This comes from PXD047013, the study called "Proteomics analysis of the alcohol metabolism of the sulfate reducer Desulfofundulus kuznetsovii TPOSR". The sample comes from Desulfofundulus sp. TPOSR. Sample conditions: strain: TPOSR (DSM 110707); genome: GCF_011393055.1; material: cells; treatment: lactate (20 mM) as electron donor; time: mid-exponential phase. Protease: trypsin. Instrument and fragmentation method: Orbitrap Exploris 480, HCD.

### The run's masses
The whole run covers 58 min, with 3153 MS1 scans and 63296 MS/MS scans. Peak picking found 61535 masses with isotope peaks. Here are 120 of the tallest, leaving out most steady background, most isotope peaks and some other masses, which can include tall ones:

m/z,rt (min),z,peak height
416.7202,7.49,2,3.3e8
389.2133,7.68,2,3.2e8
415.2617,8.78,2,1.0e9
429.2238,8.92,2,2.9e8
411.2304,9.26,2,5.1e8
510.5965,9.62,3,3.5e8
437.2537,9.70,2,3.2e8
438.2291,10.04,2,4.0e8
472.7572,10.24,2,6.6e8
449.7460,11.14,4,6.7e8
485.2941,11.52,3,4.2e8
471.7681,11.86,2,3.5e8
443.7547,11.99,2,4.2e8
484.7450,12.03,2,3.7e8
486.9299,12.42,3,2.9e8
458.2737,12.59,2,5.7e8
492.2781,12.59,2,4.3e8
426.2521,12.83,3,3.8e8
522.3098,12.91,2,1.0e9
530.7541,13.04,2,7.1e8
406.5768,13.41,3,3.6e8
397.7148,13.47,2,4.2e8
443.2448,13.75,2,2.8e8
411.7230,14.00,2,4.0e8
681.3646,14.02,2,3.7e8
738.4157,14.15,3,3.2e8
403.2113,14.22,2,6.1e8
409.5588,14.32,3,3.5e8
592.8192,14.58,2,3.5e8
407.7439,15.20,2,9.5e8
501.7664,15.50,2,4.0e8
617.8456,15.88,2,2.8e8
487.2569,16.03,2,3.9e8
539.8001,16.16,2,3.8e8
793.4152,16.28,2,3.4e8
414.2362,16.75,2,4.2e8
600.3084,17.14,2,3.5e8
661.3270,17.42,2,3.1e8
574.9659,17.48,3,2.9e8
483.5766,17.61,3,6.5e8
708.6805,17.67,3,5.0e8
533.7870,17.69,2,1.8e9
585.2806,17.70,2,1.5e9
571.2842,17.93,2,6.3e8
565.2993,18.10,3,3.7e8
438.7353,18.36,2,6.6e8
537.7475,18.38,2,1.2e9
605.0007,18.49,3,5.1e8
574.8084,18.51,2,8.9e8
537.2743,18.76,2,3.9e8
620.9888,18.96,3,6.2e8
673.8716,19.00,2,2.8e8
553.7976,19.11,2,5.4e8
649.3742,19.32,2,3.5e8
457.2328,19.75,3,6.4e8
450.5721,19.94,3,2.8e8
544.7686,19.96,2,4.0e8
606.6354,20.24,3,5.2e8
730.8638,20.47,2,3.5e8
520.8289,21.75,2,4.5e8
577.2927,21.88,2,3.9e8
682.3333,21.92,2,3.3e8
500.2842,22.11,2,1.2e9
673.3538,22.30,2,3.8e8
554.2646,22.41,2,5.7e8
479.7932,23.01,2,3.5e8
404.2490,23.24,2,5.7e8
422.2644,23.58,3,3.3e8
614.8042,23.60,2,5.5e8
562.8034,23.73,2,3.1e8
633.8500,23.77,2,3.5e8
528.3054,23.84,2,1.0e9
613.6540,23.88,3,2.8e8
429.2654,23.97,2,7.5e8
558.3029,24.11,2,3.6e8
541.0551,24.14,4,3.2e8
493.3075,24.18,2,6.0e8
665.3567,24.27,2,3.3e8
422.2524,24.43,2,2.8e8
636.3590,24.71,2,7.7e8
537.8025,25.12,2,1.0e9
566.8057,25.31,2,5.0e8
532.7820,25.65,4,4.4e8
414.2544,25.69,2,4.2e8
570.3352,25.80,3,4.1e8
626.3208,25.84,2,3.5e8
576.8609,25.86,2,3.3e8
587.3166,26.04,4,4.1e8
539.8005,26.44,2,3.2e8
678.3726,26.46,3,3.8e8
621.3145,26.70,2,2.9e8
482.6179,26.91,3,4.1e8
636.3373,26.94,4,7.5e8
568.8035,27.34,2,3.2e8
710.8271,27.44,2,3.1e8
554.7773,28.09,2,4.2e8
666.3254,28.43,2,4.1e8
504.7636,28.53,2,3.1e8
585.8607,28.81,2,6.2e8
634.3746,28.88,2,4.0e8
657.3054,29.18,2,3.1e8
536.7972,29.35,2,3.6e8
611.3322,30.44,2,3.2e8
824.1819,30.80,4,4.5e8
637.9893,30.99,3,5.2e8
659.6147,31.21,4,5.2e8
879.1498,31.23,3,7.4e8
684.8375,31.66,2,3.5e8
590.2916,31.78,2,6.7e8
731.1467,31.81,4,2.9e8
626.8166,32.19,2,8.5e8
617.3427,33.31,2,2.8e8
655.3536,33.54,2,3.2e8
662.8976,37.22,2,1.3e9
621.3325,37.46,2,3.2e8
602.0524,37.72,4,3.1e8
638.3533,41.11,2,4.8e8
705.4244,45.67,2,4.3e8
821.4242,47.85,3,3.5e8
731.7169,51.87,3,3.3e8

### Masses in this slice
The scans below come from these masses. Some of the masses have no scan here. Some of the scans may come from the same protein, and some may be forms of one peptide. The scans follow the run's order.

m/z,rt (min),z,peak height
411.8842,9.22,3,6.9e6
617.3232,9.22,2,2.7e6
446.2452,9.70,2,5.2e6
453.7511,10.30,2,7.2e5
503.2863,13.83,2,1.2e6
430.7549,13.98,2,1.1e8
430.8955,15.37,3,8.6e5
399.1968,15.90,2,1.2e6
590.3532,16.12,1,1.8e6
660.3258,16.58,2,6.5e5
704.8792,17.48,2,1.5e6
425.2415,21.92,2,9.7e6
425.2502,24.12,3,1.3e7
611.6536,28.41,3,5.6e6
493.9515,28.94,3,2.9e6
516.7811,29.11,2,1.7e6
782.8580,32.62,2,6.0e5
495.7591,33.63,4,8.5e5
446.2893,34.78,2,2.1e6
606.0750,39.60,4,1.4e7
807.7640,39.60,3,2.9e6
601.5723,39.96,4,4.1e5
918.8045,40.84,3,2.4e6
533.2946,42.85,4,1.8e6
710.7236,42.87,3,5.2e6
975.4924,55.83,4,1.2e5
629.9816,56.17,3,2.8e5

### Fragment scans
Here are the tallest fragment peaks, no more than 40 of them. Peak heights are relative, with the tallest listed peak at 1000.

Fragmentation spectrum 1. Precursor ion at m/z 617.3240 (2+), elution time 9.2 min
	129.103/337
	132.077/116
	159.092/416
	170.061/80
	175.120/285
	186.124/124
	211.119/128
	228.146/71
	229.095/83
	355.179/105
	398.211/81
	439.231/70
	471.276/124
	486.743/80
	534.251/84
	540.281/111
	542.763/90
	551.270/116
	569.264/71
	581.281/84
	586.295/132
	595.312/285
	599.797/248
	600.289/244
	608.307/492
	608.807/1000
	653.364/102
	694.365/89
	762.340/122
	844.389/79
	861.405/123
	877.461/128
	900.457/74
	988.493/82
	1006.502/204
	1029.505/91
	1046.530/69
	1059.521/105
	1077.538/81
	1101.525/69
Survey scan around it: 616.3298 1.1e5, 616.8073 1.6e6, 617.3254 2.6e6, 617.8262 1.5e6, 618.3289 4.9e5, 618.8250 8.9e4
Ion assignments:
m/z 175.12: y1 +R
m/z 439.23: y3 +YT
m/z 540.28: y4 +T
m/z 653.36: y5 +L
m/z 877.46: y7 +SH
m/z 1006.50: y8 +E
m/z 228.15: b2 +AR
m/z 581.28: b5 +ESH
m/z 694.37: b6 +L
m/z 398.21: b7++ +T
m/z 1059.52: b9 +YT
m/z 988.49: y8-H2O
m/z 211.12: b2-NH3
m/z 608.81: prec-NH3++
ID: ARESHLTYTR
Certainty: near certain, 99%
From: Uncharacterized conserved protein, DUF1015 family (SAMN02745219_02445, A0A1M6IWM8, Desulfofundulus thermosubterraneus)

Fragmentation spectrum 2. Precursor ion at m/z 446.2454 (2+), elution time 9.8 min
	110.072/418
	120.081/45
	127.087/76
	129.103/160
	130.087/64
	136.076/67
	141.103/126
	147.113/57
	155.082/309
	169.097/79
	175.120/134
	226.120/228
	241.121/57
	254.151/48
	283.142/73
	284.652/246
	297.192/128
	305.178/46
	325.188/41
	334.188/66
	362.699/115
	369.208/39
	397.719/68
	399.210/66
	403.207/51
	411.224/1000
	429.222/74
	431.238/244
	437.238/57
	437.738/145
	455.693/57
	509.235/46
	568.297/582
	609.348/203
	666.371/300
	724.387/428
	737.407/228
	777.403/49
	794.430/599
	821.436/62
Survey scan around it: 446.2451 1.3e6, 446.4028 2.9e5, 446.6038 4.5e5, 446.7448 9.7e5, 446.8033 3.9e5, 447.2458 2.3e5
Ion assignments:
m/z 175.12: y1 +R
m/z 399.21: y3 +SH
m/z 609.35: y5 +PL
m/z 305.18: y5++
m/z 666.37: y6 +G
m/z 737.41: y7 +A
m/z 369.21: y7++
m/z 794.43: y8 +G
m/z 397.72: y8++
m/z 155.08: b2 +PG
m/z 226.12: b3 +A
m/z 283.14: b4 +G
m/z 777.40: y8-NH3
m/z 127.09: a2
m/z 437.24: prec-H2O++
m/z 110.07: imm. H
ID: PGAGPLSHR
Certainty: near certain, 99%
From: Uncharacterized conserved protein, DUF1015 family (SAMN02745219_02445, A0A1M6IWM8, Desulfofundulus thermosubterraneus)

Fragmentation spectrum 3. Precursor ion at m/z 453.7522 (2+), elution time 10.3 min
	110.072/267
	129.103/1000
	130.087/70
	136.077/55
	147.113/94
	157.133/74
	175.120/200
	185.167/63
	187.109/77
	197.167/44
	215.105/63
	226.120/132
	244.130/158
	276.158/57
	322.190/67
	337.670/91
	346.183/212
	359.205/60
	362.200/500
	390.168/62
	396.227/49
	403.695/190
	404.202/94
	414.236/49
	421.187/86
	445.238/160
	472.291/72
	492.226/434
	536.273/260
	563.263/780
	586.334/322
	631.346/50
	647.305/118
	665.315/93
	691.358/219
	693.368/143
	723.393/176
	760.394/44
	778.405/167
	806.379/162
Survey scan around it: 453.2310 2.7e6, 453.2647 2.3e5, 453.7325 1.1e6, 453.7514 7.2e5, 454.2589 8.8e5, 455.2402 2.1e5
Ion assignments:
m/z 147.11: y1 +K
m/z 276.16: y2 +E
m/z 536.27: y4 +PY
m/z 665.32: y5 +E
m/z 778.41: y6 +L
m/z 631.35: b5
m/z 760.39: b6 +E
m/z 129.10: y1-H2O
m/z 130.09: y1-NH3
m/z 647.31: y5-H2O
m/z 445.24: prec-NH3++
m/z 136.08: imm. Y
ID: KLEPYEK
Certainty: near certain, 99%
From: Uncharacterized conserved protein, DUF1015 family (SAMN02745219_02445, A0A1M6IWM8, Desulfofundulus thermosubterraneus)

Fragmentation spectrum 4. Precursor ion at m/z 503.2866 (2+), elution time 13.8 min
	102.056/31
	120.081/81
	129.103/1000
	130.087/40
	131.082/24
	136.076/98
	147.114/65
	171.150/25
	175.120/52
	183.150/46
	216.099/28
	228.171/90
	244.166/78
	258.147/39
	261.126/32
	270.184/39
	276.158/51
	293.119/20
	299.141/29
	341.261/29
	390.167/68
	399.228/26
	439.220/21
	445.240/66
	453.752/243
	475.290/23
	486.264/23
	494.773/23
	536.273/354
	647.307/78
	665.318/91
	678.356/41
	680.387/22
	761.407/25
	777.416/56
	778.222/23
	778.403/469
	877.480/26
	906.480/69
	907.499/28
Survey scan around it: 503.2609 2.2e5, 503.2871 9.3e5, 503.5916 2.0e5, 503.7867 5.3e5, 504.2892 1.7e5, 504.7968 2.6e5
Compared with scan 3, the neutral mass is about 99.07 Da heavier. Recurring here: that scan's y1, y2, y4, y5 and y6.
Ion assignments:
m/z 147.11: y1 +K
m/z 276.16: y2 +E
m/z 439.22: y3 +Y
m/z 536.27: y4 +P
m/z 665.32: y5 +E
m/z 778.40: y6 +L
m/z 453.75: y7++ +K
m/z 228.17: b2 +VK
m/z 341.26: b3 +L
m/z 129.10: y1-H2O
m/z 130.09: y1-NH3
m/z 258.15: y2-H2O
m/z 647.31: y5-H2O
m/z 445.24: y7-NH3++
m/z 494.77: prec-NH3++
m/z 261.13: internal PY
m/z 390.17: internal EPY
m/z 102.06: imm. E
m/z 136.08: imm. Y
ID: VKLEPYEK
Certainty: near certain, 99%
From: Uncharacterized conserved protein, DUF1015 family (SAMN02745219_02445, A0A1M6IWM8, Desulfofundulus thermosubterraneus)

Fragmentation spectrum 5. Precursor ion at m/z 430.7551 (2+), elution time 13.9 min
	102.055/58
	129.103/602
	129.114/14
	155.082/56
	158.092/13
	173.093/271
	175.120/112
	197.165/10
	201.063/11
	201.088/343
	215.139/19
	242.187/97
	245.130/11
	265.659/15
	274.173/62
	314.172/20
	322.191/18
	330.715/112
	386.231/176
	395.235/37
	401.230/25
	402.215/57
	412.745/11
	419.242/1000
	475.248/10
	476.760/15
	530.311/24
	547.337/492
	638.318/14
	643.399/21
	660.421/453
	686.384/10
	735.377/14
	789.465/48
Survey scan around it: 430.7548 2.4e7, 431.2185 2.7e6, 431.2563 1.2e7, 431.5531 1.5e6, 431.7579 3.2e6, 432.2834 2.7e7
Ion assignments:
m/z 175.12: y1 +R
m/z 322.19: y2 +F
m/z 419.24: y3 +P
m/z 547.34: y4 +K
m/z 274.17: y4++
m/z 660.42: y5 +I
m/z 330.72: y5++
m/z 789.47: y6 +E
m/z 395.24: y6++
m/z 201.09: b2 +AE
m/z 314.17: b3 +I
m/z 686.38: b6 +KPF
m/z 158.09: y1-NH3
m/z 401.23: y3-H2O
m/z 402.22: y3-NH3
m/z 530.31: y4-NH3
m/z 265.66: y4-NH3++
m/z 643.40: y5-NH3
m/z 386.23: y6-H2O++
m/z 173.09: a2
m/z 242.19: internal IK
m/z 245.13: internal PF
m/z 102.06: imm. E
m/z 129.11: imm. R
ID: AEIKPFR
Certainty: near certain, 99%
From: Uncharacterized conserved protein, DUF1015 family (SAMN02745219_02445, A0A1M6IWM8, Desulfofundulus thermosubterraneus)

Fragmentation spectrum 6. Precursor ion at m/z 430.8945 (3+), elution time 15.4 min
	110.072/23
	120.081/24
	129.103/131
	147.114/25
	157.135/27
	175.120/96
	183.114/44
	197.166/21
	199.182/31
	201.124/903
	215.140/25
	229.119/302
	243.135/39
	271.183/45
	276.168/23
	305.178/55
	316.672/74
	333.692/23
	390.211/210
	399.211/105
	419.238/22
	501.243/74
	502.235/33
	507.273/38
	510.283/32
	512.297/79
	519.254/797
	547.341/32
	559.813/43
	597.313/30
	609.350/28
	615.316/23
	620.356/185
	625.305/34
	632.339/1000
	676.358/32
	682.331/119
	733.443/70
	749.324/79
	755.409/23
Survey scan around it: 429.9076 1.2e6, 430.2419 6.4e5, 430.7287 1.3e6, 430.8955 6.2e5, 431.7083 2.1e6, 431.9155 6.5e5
Against scan 2, the neutral mass is about 399.19 Da heavier. Shared peaks include scan 2's y1, y3, y5 and y5++. Moved by the same mass: that scan's b3 to 625.31 (b7 here), b4 to 682.33 (b8 here).
Ion assignments:
m/z 175.12: y1 +R
m/z 399.21: y3 +SH
m/z 512.30: y4 +L
m/z 609.35: y5 +P
m/z 305.18: y5++
m/z 333.69: y6++ +G
m/z 559.81: y11++
m/z 625.31: b7
m/z 682.33: b8 +G
m/z 597.31: a7
m/z 110.07: imm. H
ID: GDARPGAGPLSHR
Certainty: very likely, 90%
From: Uncharacterized conserved protein, DUF1015 family (SAMN02745219_02445, A0A1M6IWM8, Desulfofundulus thermosubterraneus)

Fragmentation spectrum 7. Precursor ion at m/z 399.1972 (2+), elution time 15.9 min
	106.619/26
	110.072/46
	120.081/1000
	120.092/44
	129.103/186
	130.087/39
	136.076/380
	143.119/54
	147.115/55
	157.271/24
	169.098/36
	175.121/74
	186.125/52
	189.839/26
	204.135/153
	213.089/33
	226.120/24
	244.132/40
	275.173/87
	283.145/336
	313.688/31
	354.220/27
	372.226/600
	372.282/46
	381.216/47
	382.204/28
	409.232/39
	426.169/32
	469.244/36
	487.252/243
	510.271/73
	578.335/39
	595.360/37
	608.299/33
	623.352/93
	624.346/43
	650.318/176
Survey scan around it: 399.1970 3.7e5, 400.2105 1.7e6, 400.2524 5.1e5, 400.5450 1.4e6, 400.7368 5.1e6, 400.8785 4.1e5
Ion assignments:
m/z 147.12: y1 +K
m/z 204.14: y2 +G
m/z 275.17: y3 +A
m/z 372.23: y4 +P
m/z 487.25: y5 +D
m/z 244.13: y5++
m/z 650.32: y6 +Y
m/z 426.17: b3 +FYD
m/z 129.10: y1-H2O
m/z 130.09: y1-NH3
m/z 186.13: y2-H2O
m/z 469.24: y5-H2O
m/z 283.15: a2
m/z 169.10: internal PA
m/z 213.09: internal DP
m/z 226.12: internal PAG
m/z 120.08: imm. F
m/z 136.08: imm. Y
ID: FYDPAGK
Certainty: near certain, 99%
From: Glyoxylase, beta-lactamase superfamily II (SAMN02745219_03428, A0A1M6MG75, Desulfofundulus thermosubterraneus)

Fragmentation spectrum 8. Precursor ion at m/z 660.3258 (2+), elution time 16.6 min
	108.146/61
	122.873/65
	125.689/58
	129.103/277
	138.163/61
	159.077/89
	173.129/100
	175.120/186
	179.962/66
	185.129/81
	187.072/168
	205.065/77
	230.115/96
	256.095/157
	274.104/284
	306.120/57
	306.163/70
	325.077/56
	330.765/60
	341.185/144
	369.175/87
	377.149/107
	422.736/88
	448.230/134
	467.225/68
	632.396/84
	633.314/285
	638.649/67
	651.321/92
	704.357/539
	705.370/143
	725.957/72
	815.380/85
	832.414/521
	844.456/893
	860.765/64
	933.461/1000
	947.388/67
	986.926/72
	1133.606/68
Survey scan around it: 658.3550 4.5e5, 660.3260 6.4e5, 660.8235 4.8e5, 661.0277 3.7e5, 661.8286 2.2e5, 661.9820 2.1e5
Ion assignments:
m/z 175.12: y1 +R
m/z 306.16: y2 +M
m/z 448.23: y4 +AA
m/z 633.31: y6 +NA
m/z 704.36: y7 +A
m/z 832.41: y8 +Q
m/z 933.46: y9 +T
m/z 467.23: y9++
m/z 187.07: b2 +GE
m/z 274.10: b3 +S
m/z 815.38: y8-NH3
m/z 256.10: b3-H2O
m/z 369.18: b4-H2O
m/z 159.08: a2
m/z 651.32: prec-H2O++
m/z 230.12: internal TQ
ID: GESITQANAAAMR
Certainty: near certain, 99%
From: 4Fe-4S dicluster domain-containing protein (SAMN02745219_00994, A0A1M6DTC6, Desulfofundulus thermosubterraneus)

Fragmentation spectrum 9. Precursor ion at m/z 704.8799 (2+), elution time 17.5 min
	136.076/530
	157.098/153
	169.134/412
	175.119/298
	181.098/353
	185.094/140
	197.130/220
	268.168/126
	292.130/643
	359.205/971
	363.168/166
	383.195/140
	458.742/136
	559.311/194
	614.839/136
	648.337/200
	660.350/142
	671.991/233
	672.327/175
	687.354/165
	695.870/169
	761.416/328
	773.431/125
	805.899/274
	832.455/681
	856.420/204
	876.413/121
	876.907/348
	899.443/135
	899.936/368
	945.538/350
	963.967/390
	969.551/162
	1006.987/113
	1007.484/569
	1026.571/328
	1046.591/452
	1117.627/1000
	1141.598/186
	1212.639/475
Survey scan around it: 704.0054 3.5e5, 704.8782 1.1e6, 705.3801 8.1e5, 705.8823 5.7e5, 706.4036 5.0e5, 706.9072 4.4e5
Ion assignments:
m/z 175.12: y1 +R
m/z 832.46: y7
m/z 945.54: y8 +I
m/z 1046.59: y9 +T
m/z 1117.63: y10 +A
m/z 559.31: y10++
m/z 292.13: b2 +YQ
m/z 363.17: b3 +A
m/z 648.34: b6 +TIA
m/z 761.42: b7 +L
m/z 614.84: y11-NH3++
m/z 695.87: prec-H2O++
m/z 136.08: imm. Y
ID: YQATIALEKTDR
Certainty: near certain, 99%
From: Uroporphyrinogen decarboxylase (GFC01_10595, A0A6N7IS02, Desulfofundulus thermobenzoicus)

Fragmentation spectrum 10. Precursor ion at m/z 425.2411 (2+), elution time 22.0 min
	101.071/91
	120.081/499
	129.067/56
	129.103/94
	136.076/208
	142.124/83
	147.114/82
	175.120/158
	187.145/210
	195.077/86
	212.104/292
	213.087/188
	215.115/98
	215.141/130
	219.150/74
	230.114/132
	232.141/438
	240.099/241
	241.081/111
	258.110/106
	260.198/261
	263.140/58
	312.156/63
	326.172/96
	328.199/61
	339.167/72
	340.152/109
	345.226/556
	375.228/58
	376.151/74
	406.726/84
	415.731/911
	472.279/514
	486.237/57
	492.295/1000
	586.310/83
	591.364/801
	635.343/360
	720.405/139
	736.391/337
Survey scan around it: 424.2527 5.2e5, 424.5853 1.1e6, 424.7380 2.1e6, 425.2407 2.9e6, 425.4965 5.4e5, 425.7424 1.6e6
Ion assignments:
m/z 147.11: y1 +K
m/z 260.20: y2 +L
m/z 375.23: y3 +D
m/z 472.28: y4 +P
m/z 635.34: y5 +Y
m/z 736.39: y6 +T
m/z 215.14: b2 +IT
m/z 129.10: y1-H2O
m/z 187.15: a2
m/z 326.17: internal PDL
m/z 376.15: internal YPD
m/z 136.08: imm. Y
ID: ITYPDLK
Certainty: near certain, 99%
From: Glyoxylase, beta-lactamase superfamily II (SAMN02745219_03428, A0A1M6MG75, Desulfofundulus thermosubterraneus)

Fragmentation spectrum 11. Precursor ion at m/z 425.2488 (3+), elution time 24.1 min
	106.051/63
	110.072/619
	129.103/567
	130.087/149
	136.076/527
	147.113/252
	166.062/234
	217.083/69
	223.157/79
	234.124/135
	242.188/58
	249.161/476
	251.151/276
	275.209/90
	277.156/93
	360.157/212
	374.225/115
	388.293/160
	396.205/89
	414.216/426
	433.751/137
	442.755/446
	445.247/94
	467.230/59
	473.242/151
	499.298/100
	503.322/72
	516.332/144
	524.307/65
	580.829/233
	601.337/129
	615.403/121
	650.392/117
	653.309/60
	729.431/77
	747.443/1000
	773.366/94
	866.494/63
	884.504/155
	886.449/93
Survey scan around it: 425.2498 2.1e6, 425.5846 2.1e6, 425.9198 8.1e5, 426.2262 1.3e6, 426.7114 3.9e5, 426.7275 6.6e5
Ion assignments:
m/z 147.11: y1 +K
m/z 275.21: y2 +K
m/z 388.29: y3 +L
m/z 503.32: y4 +D
m/z 650.39: y5 +F
m/z 747.44: y6 +P
m/z 374.23: y6++
m/z 884.50: y7 +H
m/z 442.76: y7++
m/z 499.30: y8++ +I
m/z 580.83: y9++ +Y
m/z 277.16: b2 +IY
m/z 886.45: b7
m/z 129.10: y1-H2O
m/z 130.09: y1-NH3
m/z 729.43: y6-H2O
m/z 866.49: y7-H2O
m/z 433.75: y7-H2O++
m/z 249.16: a2
m/z 223.16: internal IH-CO
m/z 242.19: internal LK
m/z 251.15: internal IH
m/z 360.16: internal PFD
m/z 414.22: internal YIH
m/z 473.24: internal PFDL
m/z 601.34: internal PFDLK
m/z 110.07: imm. H
m/z 136.08: imm. Y
ID: IYIHPFDLKK
Certainty: near certain, 99%
From: Glyoxylase, beta-lactamase superfamily II (SAMN02745219_03428, A0A1M6MG75, Desulfofundulus thermosubterraneus)

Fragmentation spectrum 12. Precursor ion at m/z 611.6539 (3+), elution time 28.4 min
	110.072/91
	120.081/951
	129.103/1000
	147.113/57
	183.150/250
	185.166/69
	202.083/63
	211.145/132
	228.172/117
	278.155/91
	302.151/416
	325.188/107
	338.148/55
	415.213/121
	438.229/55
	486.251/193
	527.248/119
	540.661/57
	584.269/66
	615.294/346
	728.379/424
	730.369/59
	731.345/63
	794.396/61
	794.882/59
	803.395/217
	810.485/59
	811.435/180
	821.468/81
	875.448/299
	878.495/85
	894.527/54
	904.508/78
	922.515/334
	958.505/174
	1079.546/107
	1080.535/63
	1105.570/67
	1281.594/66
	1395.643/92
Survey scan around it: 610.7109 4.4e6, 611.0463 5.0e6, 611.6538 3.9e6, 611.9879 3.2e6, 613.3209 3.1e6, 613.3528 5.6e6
Ion assignments:
m/z 147.11: y1 +K
m/z 278.16: y2 +M
m/z 415.21: y3 +H
m/z 486.25: y4 +A
m/z 615.29: y5 +E
m/z 728.38: y6 +L
m/z 875.45: y7 +F
m/z 438.23: y7++
m/z 1079.55: y9 +GF
m/z 1281.59: y11 +SD
m/z 1395.64: y12 +N
m/z 803.40: y14++ +PL
m/z 228.17: b2 +KV
m/z 811.44: b8
m/z 958.51: b9 +F
m/z 1105.57: b10 +F
m/z 129.10: y1-H2O
m/z 794.88: y14-NH3++
m/z 211.15: b2-NH3
m/z 202.08: internal NS
m/z 325.19: internal PLN
m/z 338.15: internal EAH
m/z 527.25: internal PLNSD
m/z 584.27: internal PLNSDG
m/z 110.07: imm. H
m/z 120.08: imm. F
ID: KVPLNSDGFFLEAHMK
Certainty: near certain, 99%
From: 4Fe-4S dicluster domain-containing protein (SAMN02745219_00994, A0A1M6DTC6, Desulfofundulus thermosubterraneus)

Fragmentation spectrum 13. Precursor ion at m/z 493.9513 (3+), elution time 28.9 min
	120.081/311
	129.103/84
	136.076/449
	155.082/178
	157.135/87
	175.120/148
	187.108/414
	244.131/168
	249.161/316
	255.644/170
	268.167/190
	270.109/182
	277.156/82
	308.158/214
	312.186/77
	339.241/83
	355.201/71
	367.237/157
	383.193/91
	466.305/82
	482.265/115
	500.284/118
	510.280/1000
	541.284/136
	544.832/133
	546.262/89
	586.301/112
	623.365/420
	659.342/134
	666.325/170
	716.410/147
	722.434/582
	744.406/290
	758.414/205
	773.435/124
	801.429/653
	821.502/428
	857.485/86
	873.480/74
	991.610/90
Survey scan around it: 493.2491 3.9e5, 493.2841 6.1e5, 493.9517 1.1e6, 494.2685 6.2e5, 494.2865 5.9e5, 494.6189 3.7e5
Ion assignments:
m/z 175.12: y1 +R
m/z 510.28: y4 +PTH
m/z 255.64: y4++
m/z 623.37: y5 +L
m/z 312.19: y5++
m/z 722.43: y6 +V
m/z 821.50: y7 +V
m/z 991.61: y9 +GL
m/z 544.83: y10++ +P
m/z 277.16: b2 +LY
m/z 546.26: b5 +DPG
m/z 659.34: b6 +L
m/z 758.41: b7 +V
m/z 857.49: b8 +V
m/z 249.16: a2
m/z 155.08: internal PG
m/z 268.17: internal PGL
m/z 270.11: internal DPG
m/z 367.24: internal PGLV
m/z 383.19: internal DPGL
m/z 466.31: internal PGLVV
m/z 136.08: imm. Y
ID: LYDPGLVVLPTHR
Certainty: near certain, 99%
From: Uncharacterized conserved protein, DUF1015 family (SAMN02745219_02445, A0A1M6IWM8, Desulfofundulus thermosubterraneus)

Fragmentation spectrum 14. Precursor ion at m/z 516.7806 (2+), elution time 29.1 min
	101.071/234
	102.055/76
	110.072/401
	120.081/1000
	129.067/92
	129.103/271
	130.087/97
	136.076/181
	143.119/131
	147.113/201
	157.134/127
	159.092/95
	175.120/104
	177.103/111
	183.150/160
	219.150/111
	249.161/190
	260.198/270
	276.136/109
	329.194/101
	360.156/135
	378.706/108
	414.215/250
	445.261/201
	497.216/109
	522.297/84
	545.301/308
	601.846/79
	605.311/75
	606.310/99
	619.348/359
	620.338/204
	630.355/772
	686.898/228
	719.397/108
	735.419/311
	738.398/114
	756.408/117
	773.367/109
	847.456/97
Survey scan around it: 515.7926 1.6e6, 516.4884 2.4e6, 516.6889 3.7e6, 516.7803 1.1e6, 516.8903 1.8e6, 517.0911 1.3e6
Ion assignments:
m/z 147.11: y1 +K
m/z 260.20: y2 +L
m/z 522.30: y4 +FD
m/z 619.35: y5 +P
m/z 756.41: y6 +H
m/z 378.71: y6++
m/z 414.22: b3 +YIH
m/z 773.37: b6 +PFD
m/z 129.10: y1-H2O
m/z 130.09: y1-NH3
m/z 738.40: y6-H2O
m/z 249.16: a2
m/z 360.16: internal PFD
m/z 497.22: internal HPFD
m/z 110.07: imm. H
m/z 120.08: imm. F
m/z 136.08: imm. Y
ID: YIHPFDLK
Certainty: near certain, 99%
From: Glyoxylase, beta-lactamase superfamily II (SAMN02745219_03428, A0A1M6MG75, Desulfofundulus thermosubterraneus)

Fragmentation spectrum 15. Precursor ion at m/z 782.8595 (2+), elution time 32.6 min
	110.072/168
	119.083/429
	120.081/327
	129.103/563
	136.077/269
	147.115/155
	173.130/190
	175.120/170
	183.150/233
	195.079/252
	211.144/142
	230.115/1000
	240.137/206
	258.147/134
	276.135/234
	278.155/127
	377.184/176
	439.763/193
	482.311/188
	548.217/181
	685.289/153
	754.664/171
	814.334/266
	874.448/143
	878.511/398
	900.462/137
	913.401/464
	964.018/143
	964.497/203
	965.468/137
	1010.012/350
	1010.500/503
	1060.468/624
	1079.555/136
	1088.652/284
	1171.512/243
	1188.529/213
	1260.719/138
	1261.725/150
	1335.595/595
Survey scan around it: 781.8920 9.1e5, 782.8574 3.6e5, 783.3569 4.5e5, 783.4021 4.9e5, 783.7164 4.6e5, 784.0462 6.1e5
Ion assignments:
m/z 147.12: y1 +K
m/z 278.16: y2 +M
m/z 685.29: y5 +DEY
m/z 814.33: y6 +E
m/z 913.40: y7 +V
m/z 1060.47: y8 +F
m/z 1188.53: y9 +Q
m/z 1335.60: y10 +F
m/z 230.12: b2 +TQ
m/z 377.18: b3 +F
m/z 129.10: y1-H2O
m/z 1171.51: y9-NH3
m/z 276.14: internal QF
m/z 120.08: imm. F
m/z 136.08: imm. Y
ID: TQFQFVEDEYMK
Certainty: near certain, 99%
From: Uroporphyrinogen decarboxylase (GFC01_10595, A0A6N7IS02, Desulfofundulus thermobenzoicus)

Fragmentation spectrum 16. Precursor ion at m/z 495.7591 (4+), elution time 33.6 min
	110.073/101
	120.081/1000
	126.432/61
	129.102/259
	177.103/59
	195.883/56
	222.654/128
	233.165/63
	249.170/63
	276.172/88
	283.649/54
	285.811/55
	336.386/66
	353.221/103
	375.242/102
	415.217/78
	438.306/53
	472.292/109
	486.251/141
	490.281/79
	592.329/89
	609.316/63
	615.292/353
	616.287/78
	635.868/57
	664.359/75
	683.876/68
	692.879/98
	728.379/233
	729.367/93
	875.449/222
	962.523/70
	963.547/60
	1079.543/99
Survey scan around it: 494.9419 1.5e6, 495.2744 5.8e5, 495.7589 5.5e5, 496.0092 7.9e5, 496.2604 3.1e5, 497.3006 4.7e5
Relative to scan 12, the neutral mass is about 147.07 Da heavier. Recurring here: scan 12's y3, y4, y5, y6, y7 and y9. Shifted by that mass: scan 12's b2 to 375.24 (b3 here).
Ion assignments:
m/z 415.22: y3 +HMK
m/z 486.25: y4 +A
m/z 615.29: y5 +E
m/z 728.38: y6 +L
m/z 875.45: y7 +F
m/z 1079.54: y9 +GF
m/z 276.17: b2 +FK
m/z 375.24: b3 +V
m/z 472.29: b4 +P
m/z 129.10: y1-H2O
m/z 438.31: internal KVPL
m/z 110.07: imm. H
m/z 120.08: imm. F
ID: FKVPLNSDGFFLEAHMK
Certainty: near certain, 99%
From: 4Fe-4S dicluster domain-containing protein (SAMN02745219_00994, A0A1M6DTC6, Desulfofundulus thermosubterraneus)

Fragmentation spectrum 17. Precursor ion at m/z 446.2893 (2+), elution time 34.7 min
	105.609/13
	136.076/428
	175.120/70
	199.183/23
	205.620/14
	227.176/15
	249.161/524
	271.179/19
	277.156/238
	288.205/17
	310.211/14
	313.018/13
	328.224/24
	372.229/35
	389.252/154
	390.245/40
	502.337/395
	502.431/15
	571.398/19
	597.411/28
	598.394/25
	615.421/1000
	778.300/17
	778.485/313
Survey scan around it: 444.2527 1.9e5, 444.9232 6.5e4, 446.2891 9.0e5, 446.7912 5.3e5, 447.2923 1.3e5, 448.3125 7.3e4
Ion assignments:
m/z 175.12: y1 +R
m/z 288.21: y2 +L
m/z 389.25: y3 +T
m/z 502.34: y4 +L
m/z 615.42: y5 +L
m/z 778.49: y6 +Y
m/z 277.16: b2 +LY
m/z 390.25: b3 +L
m/z 271.18: y2-NH3
m/z 597.41: y5-H2O
m/z 598.39: y5-NH3
m/z 372.23: b3-H2O
m/z 249.16: a2
m/z 199.18: internal LL-CO
m/z 227.18: internal LL
m/z 328.22: internal LLT
m/z 136.08: imm. Y
ID: LYLLTLR
Certainty: near certain, 99%
From: Uncharacterized conserved protein, DUF1015 family (SAMN02745219_02445, A0A1M6IWM8, Desulfofundulus thermosubterraneus)

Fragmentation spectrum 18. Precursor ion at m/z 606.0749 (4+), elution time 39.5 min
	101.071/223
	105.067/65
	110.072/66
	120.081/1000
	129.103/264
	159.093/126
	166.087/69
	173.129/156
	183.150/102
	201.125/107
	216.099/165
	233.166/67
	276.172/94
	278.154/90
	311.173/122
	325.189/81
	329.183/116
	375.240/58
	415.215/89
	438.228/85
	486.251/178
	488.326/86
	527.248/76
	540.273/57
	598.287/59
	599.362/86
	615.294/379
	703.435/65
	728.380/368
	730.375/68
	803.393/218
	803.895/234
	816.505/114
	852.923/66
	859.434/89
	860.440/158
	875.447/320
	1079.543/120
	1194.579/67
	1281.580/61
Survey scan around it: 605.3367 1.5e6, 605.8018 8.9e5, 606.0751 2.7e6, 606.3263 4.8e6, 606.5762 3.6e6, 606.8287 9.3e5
Relative to scan 16, this peptide measures about 441.26 Da heavier. The peaks in common include that scan's y3, y4, y5, y6, y7 and y9. Shifted by that mass: scan 16's b3 to 816.51 (b7 here).
Ion assignments:
m/z 278.15: y2 +MK
m/z 415.22: y3 +H
m/z 486.25: y4 +A
m/z 615.29: y5 +E
m/z 728.38: y6 +L
m/z 875.45: y7 +F
m/z 438.23: y7++
m/z 1079.54: y9 +GF
m/z 540.27: y9++
m/z 803.39: y14++
m/z 852.92: y15++ +V
m/z 201.13: b2 +LS
m/z 329.18: b3 +Q
m/z 816.51: b7
m/z 129.10: y1-H2O
m/z 311.17: b3-H2O
m/z 173.13: a2
m/z 216.10: internal SQ
m/z 276.17: internal FK
m/z 325.19: internal PLN
m/z 375.24: internal FKV
m/z 488.33: internal LFKV
m/z 527.25: internal PLNSD
m/z 101.07: imm. Q
m/z 110.07: imm. H
m/z 120.08: imm. F
m/z 803.90: y14++ 13C
ID: LSQLFKVPLNSDGFFLEAHMK
Certainty: near certain, 99%
From: 4Fe-4S dicluster domain-containing protein (SAMN02745219_00994, A0A1M6DTC6, Desulfofundulus thermosubterraneus)

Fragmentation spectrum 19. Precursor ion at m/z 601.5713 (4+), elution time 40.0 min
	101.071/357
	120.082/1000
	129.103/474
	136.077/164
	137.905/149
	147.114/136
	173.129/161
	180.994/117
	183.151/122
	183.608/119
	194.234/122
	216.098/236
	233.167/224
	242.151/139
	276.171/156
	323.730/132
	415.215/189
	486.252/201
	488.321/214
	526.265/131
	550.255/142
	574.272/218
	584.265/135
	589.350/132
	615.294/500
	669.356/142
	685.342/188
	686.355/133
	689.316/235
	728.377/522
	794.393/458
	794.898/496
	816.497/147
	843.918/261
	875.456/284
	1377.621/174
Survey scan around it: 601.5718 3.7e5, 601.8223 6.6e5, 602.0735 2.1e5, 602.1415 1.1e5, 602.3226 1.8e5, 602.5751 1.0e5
Ion assignments:
m/z 147.11: y1 +K
m/z 415.22: y3 +HM
m/z 486.25: y4 +A
m/z 615.29: y5 +E
m/z 728.38: y6 +L
m/z 875.46: y7 +F
m/z 1377.62: y12
m/z 689.32: y12++
m/z 794.39: y14++ +PL
m/z 843.92: y15++ +V
m/z 816.50: b7
m/z 129.10: y1-H2O
m/z 173.13: a2
m/z 216.10: internal SQ
m/z 242.15: internal QL
m/z 276.17: internal FK
m/z 488.32: internal LFKV
m/z 101.07: imm. Q
m/z 120.08: imm. F
m/z 794.90: y14++ 13C
ID: LSQLFKVPLNSD(-h2o)GFFLEAHMK
Certainty: long shot, 20%
Other possibilities: LSQLFKVPLNS(-h2o)DGFFLEAHMK [long shot, 20%]
These differ only in where the modification sits.
From: 4Fe-4S dicluster domain-containing protein (SAMN02745219_00994, A0A1M6DTC6, Desulfofundulus thermosubterraneus), if the peptide is right

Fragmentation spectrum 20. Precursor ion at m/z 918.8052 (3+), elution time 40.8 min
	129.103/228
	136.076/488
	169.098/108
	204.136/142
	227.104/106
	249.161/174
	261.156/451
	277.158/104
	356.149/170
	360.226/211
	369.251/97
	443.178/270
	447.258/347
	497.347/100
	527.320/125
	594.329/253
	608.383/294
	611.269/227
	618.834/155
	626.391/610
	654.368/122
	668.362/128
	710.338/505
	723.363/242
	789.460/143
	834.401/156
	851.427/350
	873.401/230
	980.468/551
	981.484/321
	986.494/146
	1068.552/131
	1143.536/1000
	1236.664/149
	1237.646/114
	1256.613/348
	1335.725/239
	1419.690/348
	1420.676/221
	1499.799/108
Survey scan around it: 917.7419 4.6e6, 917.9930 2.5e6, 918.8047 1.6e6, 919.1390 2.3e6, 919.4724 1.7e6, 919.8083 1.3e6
Ion assignments:
m/z 204.14: y2 +GK
m/z 261.16: y3 +G
m/z 527.32: b5
m/z 626.39: b6 +V
m/z 1068.55: b10
m/z 1236.66: b12 +PA
m/z 618.83: b12++
m/z 129.10: y1-H2O
m/z 608.38: b6-H2O
m/z 356.15: internal PEE
m/z 369.25: internal GVLV
m/z 443.18: internal PEES
m/z 611.27: internal PEESPA
m/z 136.08: imm. Y
ID: EKGVLVPEESPALYLYE(me)QEFSAGGK
Certainty: long shot, 20%
Other possibilities: EKGVLVPEESPALYLYEQE(me)FSAGGK [long shot, 20%]
These differ only in where the modification sits.
From: Uncharacterized conserved protein, DUF1015 family (SAMN02745219_02445, A0A1M6IWM8, Desulfofundulus thermosubterraneus), if the peptide is right

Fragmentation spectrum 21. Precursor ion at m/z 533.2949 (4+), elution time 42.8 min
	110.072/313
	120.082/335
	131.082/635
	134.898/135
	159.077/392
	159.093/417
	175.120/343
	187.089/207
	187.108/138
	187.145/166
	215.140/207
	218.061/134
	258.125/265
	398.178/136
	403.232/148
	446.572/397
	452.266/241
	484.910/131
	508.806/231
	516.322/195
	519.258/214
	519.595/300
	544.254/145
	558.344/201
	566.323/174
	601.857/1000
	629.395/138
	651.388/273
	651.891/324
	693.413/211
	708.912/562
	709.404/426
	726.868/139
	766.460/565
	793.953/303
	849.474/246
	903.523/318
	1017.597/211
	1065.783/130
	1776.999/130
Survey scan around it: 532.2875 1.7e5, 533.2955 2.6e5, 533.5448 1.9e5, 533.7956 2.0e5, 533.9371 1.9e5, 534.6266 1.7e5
Ion assignments:
m/z 175.12: y1 +R
m/z 403.23: y3 +LD
m/z 516.32: y4 +I
m/z 629.40: y5 +L
m/z 766.46: y6 +H
m/z 903.52: y7 +H
m/z 452.27: y7++
m/z 508.81: y8++ +L
m/z 558.34: y9++ +V
m/z 601.86: y10++ +S
m/z 651.39: y11++ +V
m/z 708.91: y12++ +D
m/z 793.95: y14++ +GL
m/z 159.08: b2 +SA
m/z 544.25: b5 +AWQ
m/z 849.47: y15-NH3++
m/z 398.18: b4-H2O
m/z 131.08: a2
m/z 187.11: internal VS
m/z 258.13: internal AW
m/z 110.07: imm. H
m/z 159.09: imm. W
m/z 651.89: y11++ 13C
ID: SAAWQGLDVSVLHHLILDR
Certainty: near certain, 99%
From: Uncharacterized conserved protein, DUF1015 family (SAMN02745219_02445, A0A1M6IWM8, Desulfofundulus thermosubterraneus)

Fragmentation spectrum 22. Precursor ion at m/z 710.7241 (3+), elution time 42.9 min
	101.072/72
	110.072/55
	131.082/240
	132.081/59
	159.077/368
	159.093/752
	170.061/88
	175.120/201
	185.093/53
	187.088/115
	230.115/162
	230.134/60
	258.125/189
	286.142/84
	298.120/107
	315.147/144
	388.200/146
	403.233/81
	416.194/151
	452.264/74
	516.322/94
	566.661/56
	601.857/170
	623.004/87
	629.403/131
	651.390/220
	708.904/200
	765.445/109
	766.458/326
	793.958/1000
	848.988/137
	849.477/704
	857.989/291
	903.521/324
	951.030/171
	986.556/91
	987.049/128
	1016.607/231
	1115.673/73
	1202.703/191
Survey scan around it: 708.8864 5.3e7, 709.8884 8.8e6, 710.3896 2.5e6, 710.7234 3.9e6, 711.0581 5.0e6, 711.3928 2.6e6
The same neutral mass as scan 21, at another charge and at about the same time. Shared peaks include that scan's y5, y6, y7, y7++, y10++, y11++, y12++ and y14++.
Ion assignments:
m/z 175.12: y1 +R
m/z 403.23: y3 +LD
m/z 516.32: y4 +I
m/z 629.40: y5 +L
m/z 766.46: y6 +H
m/z 903.52: y7 +H
m/z 452.26: y7++
m/z 1016.61: y8 +L
m/z 1115.67: y9 +V
m/z 1202.70: y10 +S
m/z 601.86: y10++
m/z 651.39: y11++ +V
m/z 708.90: y12++ +D
m/z 765.45: y13++ +L
m/z 793.96: y14++ +G
m/z 857.99: y15++ +Q
m/z 951.03: y16++ +W
m/z 986.56: y17++ +A
m/z 159.08: b2 +SA
m/z 230.12: b3 +A
m/z 416.19: b4 +W
m/z 848.99: y15-H2O++
m/z 849.48: y15-NH3++
m/z 131.08: a2
m/z 388.20: a4
m/z 258.13: internal AW
m/z 286.14: internal GLD
m/z 315.15: internal WQ
m/z 101.07: imm. Q
m/z 110.07: imm. H
m/z 159.09: imm. W
m/z 987.05: y17++ 13C
ID: SAAWQGLDVSVLHHLILDR
Certainty: near certain, 99%
From: Uncharacterized conserved protein, DUF1015 family (SAMN02745219_02445, A0A1M6IWM8, Desulfofundulus thermosubterraneus)

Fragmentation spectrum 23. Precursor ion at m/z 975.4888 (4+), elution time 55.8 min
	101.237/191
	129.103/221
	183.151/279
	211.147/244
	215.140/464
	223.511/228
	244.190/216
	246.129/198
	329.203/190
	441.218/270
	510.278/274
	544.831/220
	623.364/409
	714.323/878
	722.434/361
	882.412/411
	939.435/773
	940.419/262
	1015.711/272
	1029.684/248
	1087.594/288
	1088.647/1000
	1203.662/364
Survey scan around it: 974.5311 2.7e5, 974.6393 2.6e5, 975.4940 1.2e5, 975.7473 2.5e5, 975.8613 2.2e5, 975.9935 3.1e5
Compared with scan 13, this peptide measures about 2419.09 Da heavier. The peaks in common include that scan's y4, y5, y6 and y10++.
Ion assignments:
m/z 510.28: y4
m/z 623.36: y5 +L
m/z 722.43: y6 +V
m/z 1088.65: y10
m/z 544.83: y10++
m/z 1203.66: y11 +D
m/z 714.32: b6
m/z 882.41: b8 +PA
m/z 939.44: b9 +G
m/z 183.15: internal LP-CO
m/z 211.15: internal LP
m/z 215.14: internal TL
ID: RQEEGNPAGPGPYDYVMMTLVNLYDPGLVVLPTHR
Certainty: toss-up, 60%
From: Uncharacterized conserved protein, DUF1015 family (SAMN02745219_02445, A0A1M6IWM8, Desulfofundulus thermosubterraneus), if the peptide is right

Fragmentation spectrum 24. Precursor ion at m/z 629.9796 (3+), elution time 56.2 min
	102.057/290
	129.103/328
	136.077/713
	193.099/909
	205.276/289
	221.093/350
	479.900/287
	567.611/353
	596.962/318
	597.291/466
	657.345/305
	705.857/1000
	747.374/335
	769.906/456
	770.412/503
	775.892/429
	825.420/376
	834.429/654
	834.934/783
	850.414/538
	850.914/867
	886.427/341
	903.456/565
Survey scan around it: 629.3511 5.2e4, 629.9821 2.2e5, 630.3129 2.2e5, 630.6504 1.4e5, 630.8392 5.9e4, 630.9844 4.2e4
Ion assignments: no assignments
ID: unassigned

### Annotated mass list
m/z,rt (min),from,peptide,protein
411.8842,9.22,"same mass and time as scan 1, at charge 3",ARESHLTYTR,"Uncharacterized conserved protein, DUF1015 family (A0A1M6IWM8)"
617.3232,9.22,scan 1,ARESHLTYTR,"Uncharacterized conserved protein, DUF1015 family (A0A1M6IWM8)"
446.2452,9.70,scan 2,PGAGPLSHR,"Uncharacterized conserved protein, DUF1015 family (A0A1M6IWM8)"
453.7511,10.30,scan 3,KLEPYEK,"Uncharacterized conserved protein, DUF1015 family (A0A1M6IWM8)"
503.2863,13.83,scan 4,VKLEPYEK,"Uncharacterized conserved protein, DUF1015 family (A0A1M6IWM8)"
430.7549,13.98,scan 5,AEIKPFR,"Uncharacterized conserved protein, DUF1015 family (A0A1M6IWM8)"
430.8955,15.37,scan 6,GDARPGAGPLSHR,"Uncharacterized conserved protein, DUF1015 family (A0A1M6IWM8)"
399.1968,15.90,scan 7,FYDPAGK,"Glyoxylase, beta-lactamase superfamily II (A0A1M6MG75)"
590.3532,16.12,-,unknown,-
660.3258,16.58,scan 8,GESITQANAAAMR,4Fe-4S dicluster domain-containing protein (A0A1M6DTC6)
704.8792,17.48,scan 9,YQATIALEKTDR,Uroporphyrinogen decarboxylase (A0A6N7IS02)
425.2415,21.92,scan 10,ITYPDLK,"Glyoxylase, beta-lactamase superfamily II (A0A1M6MG75)"
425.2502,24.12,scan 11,IYIHPFDLKK,"Glyoxylase, beta-lactamase superfamily II (A0A1M6MG75)"
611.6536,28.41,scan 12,KVPLNSDGFFLEAHMK,4Fe-4S dicluster domain-containing protein (A0A1M6DTC6)
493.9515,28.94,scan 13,LYDPGLVVLPTHR,"Uncharacterized conserved protein, DUF1015 family (A0A1M6IWM8)"
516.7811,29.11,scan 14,YIHPFDLK,"Glyoxylase, beta-lactamase superfamily II (A0A1M6MG75)"
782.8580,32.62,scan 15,TQFQFVEDEYMK,Uroporphyrinogen decarboxylase (A0A6N7IS02)
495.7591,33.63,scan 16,FKVPLNSDGFFLEAHMK,4Fe-4S dicluster domain-containing protein (A0A1M6DTC6)
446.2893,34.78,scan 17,LYLLTLR,"Uncharacterized conserved protein, DUF1015 family (A0A1M6IWM8)"
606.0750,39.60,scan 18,LSQLFKVPLNSDGFFLEAHMK,4Fe-4S dicluster domain-containing protein (A0A1M6DTC6)
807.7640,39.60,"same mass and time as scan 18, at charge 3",LSQLFKVPLNSDGFFLEAHMK,4Fe-4S dicluster domain-containing protein (A0A1M6DTC6)
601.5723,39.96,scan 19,LSQLFKVPLNSD(-h2o)GFFLEAHMK (only a guess),"4Fe-4S dicluster domain-containing protein (A0A1M6DTC6), if the peptide is right"
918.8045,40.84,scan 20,EKGVLVPEESPALYLYE(me)QEFSAGGK (only a guess),"Uncharacterized conserved protein, DUF1015 family (A0A1M6IWM8), if the peptide is right"
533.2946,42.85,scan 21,SAAWQGLDVSVLHHLILDR,"Uncharacterized conserved protein, DUF1015 family (A0A1M6IWM8)"
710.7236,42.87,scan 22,SAAWQGLDVSVLHHLILDR,"Uncharacterized conserved protein, DUF1015 family (A0A1M6IWM8)"
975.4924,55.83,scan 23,RQEEGNPAGPGPYDYVMMTLVNLYDPGLVVLPTHR (uncertain),"Uncharacterized conserved protein, DUF1015 family (A0A1M6IWM8), if the peptide is right"
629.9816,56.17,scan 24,unknown,-

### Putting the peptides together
- Scans 1, 2, 3, 4, 5, 6, 13, 17, 21 and 22: 9 peptides of Uncharacterized conserved protein, DUF1015 family (SAMN02745219_02445, A0A1M6IWM8, Desulfofundulus thermosubterraneus). These scans cover residues 2-8, 112-119, 250-262, 312-324, 336-342, 356-374 and 384-393 of its 452 residues. Scans 20 and 23 may belong here too.
- Scans 7, 10, 11 and 14: 4 peptides of Glyoxylase, beta-lactamase superfamily II (SAMN02745219_03428, A0A1M6MG75, Desulfofundulus thermosubterraneus). These scans cover residues 85-94, 170-176 and 273-279 of its 316 residues.
- Scans 8, 12, 16 and 18: 4 peptides of 4Fe-4S dicluster domain-containing protein (SAMN02745219_00994, A0A1M6DTC6, Desulfofundulus thermosubterraneus). These scans cover residues 31-51 and 75-87 of its 178 residues. Scan 19 may belong here too.
- Scans 9 and 15: 2 peptides of Uroporphyrinogen decarboxylase (GFC01_10595, A0A6N7IS02, Desulfofundulus thermobenzoicus). These scans cover residues 16-27 and 102-113 of its 454 residues.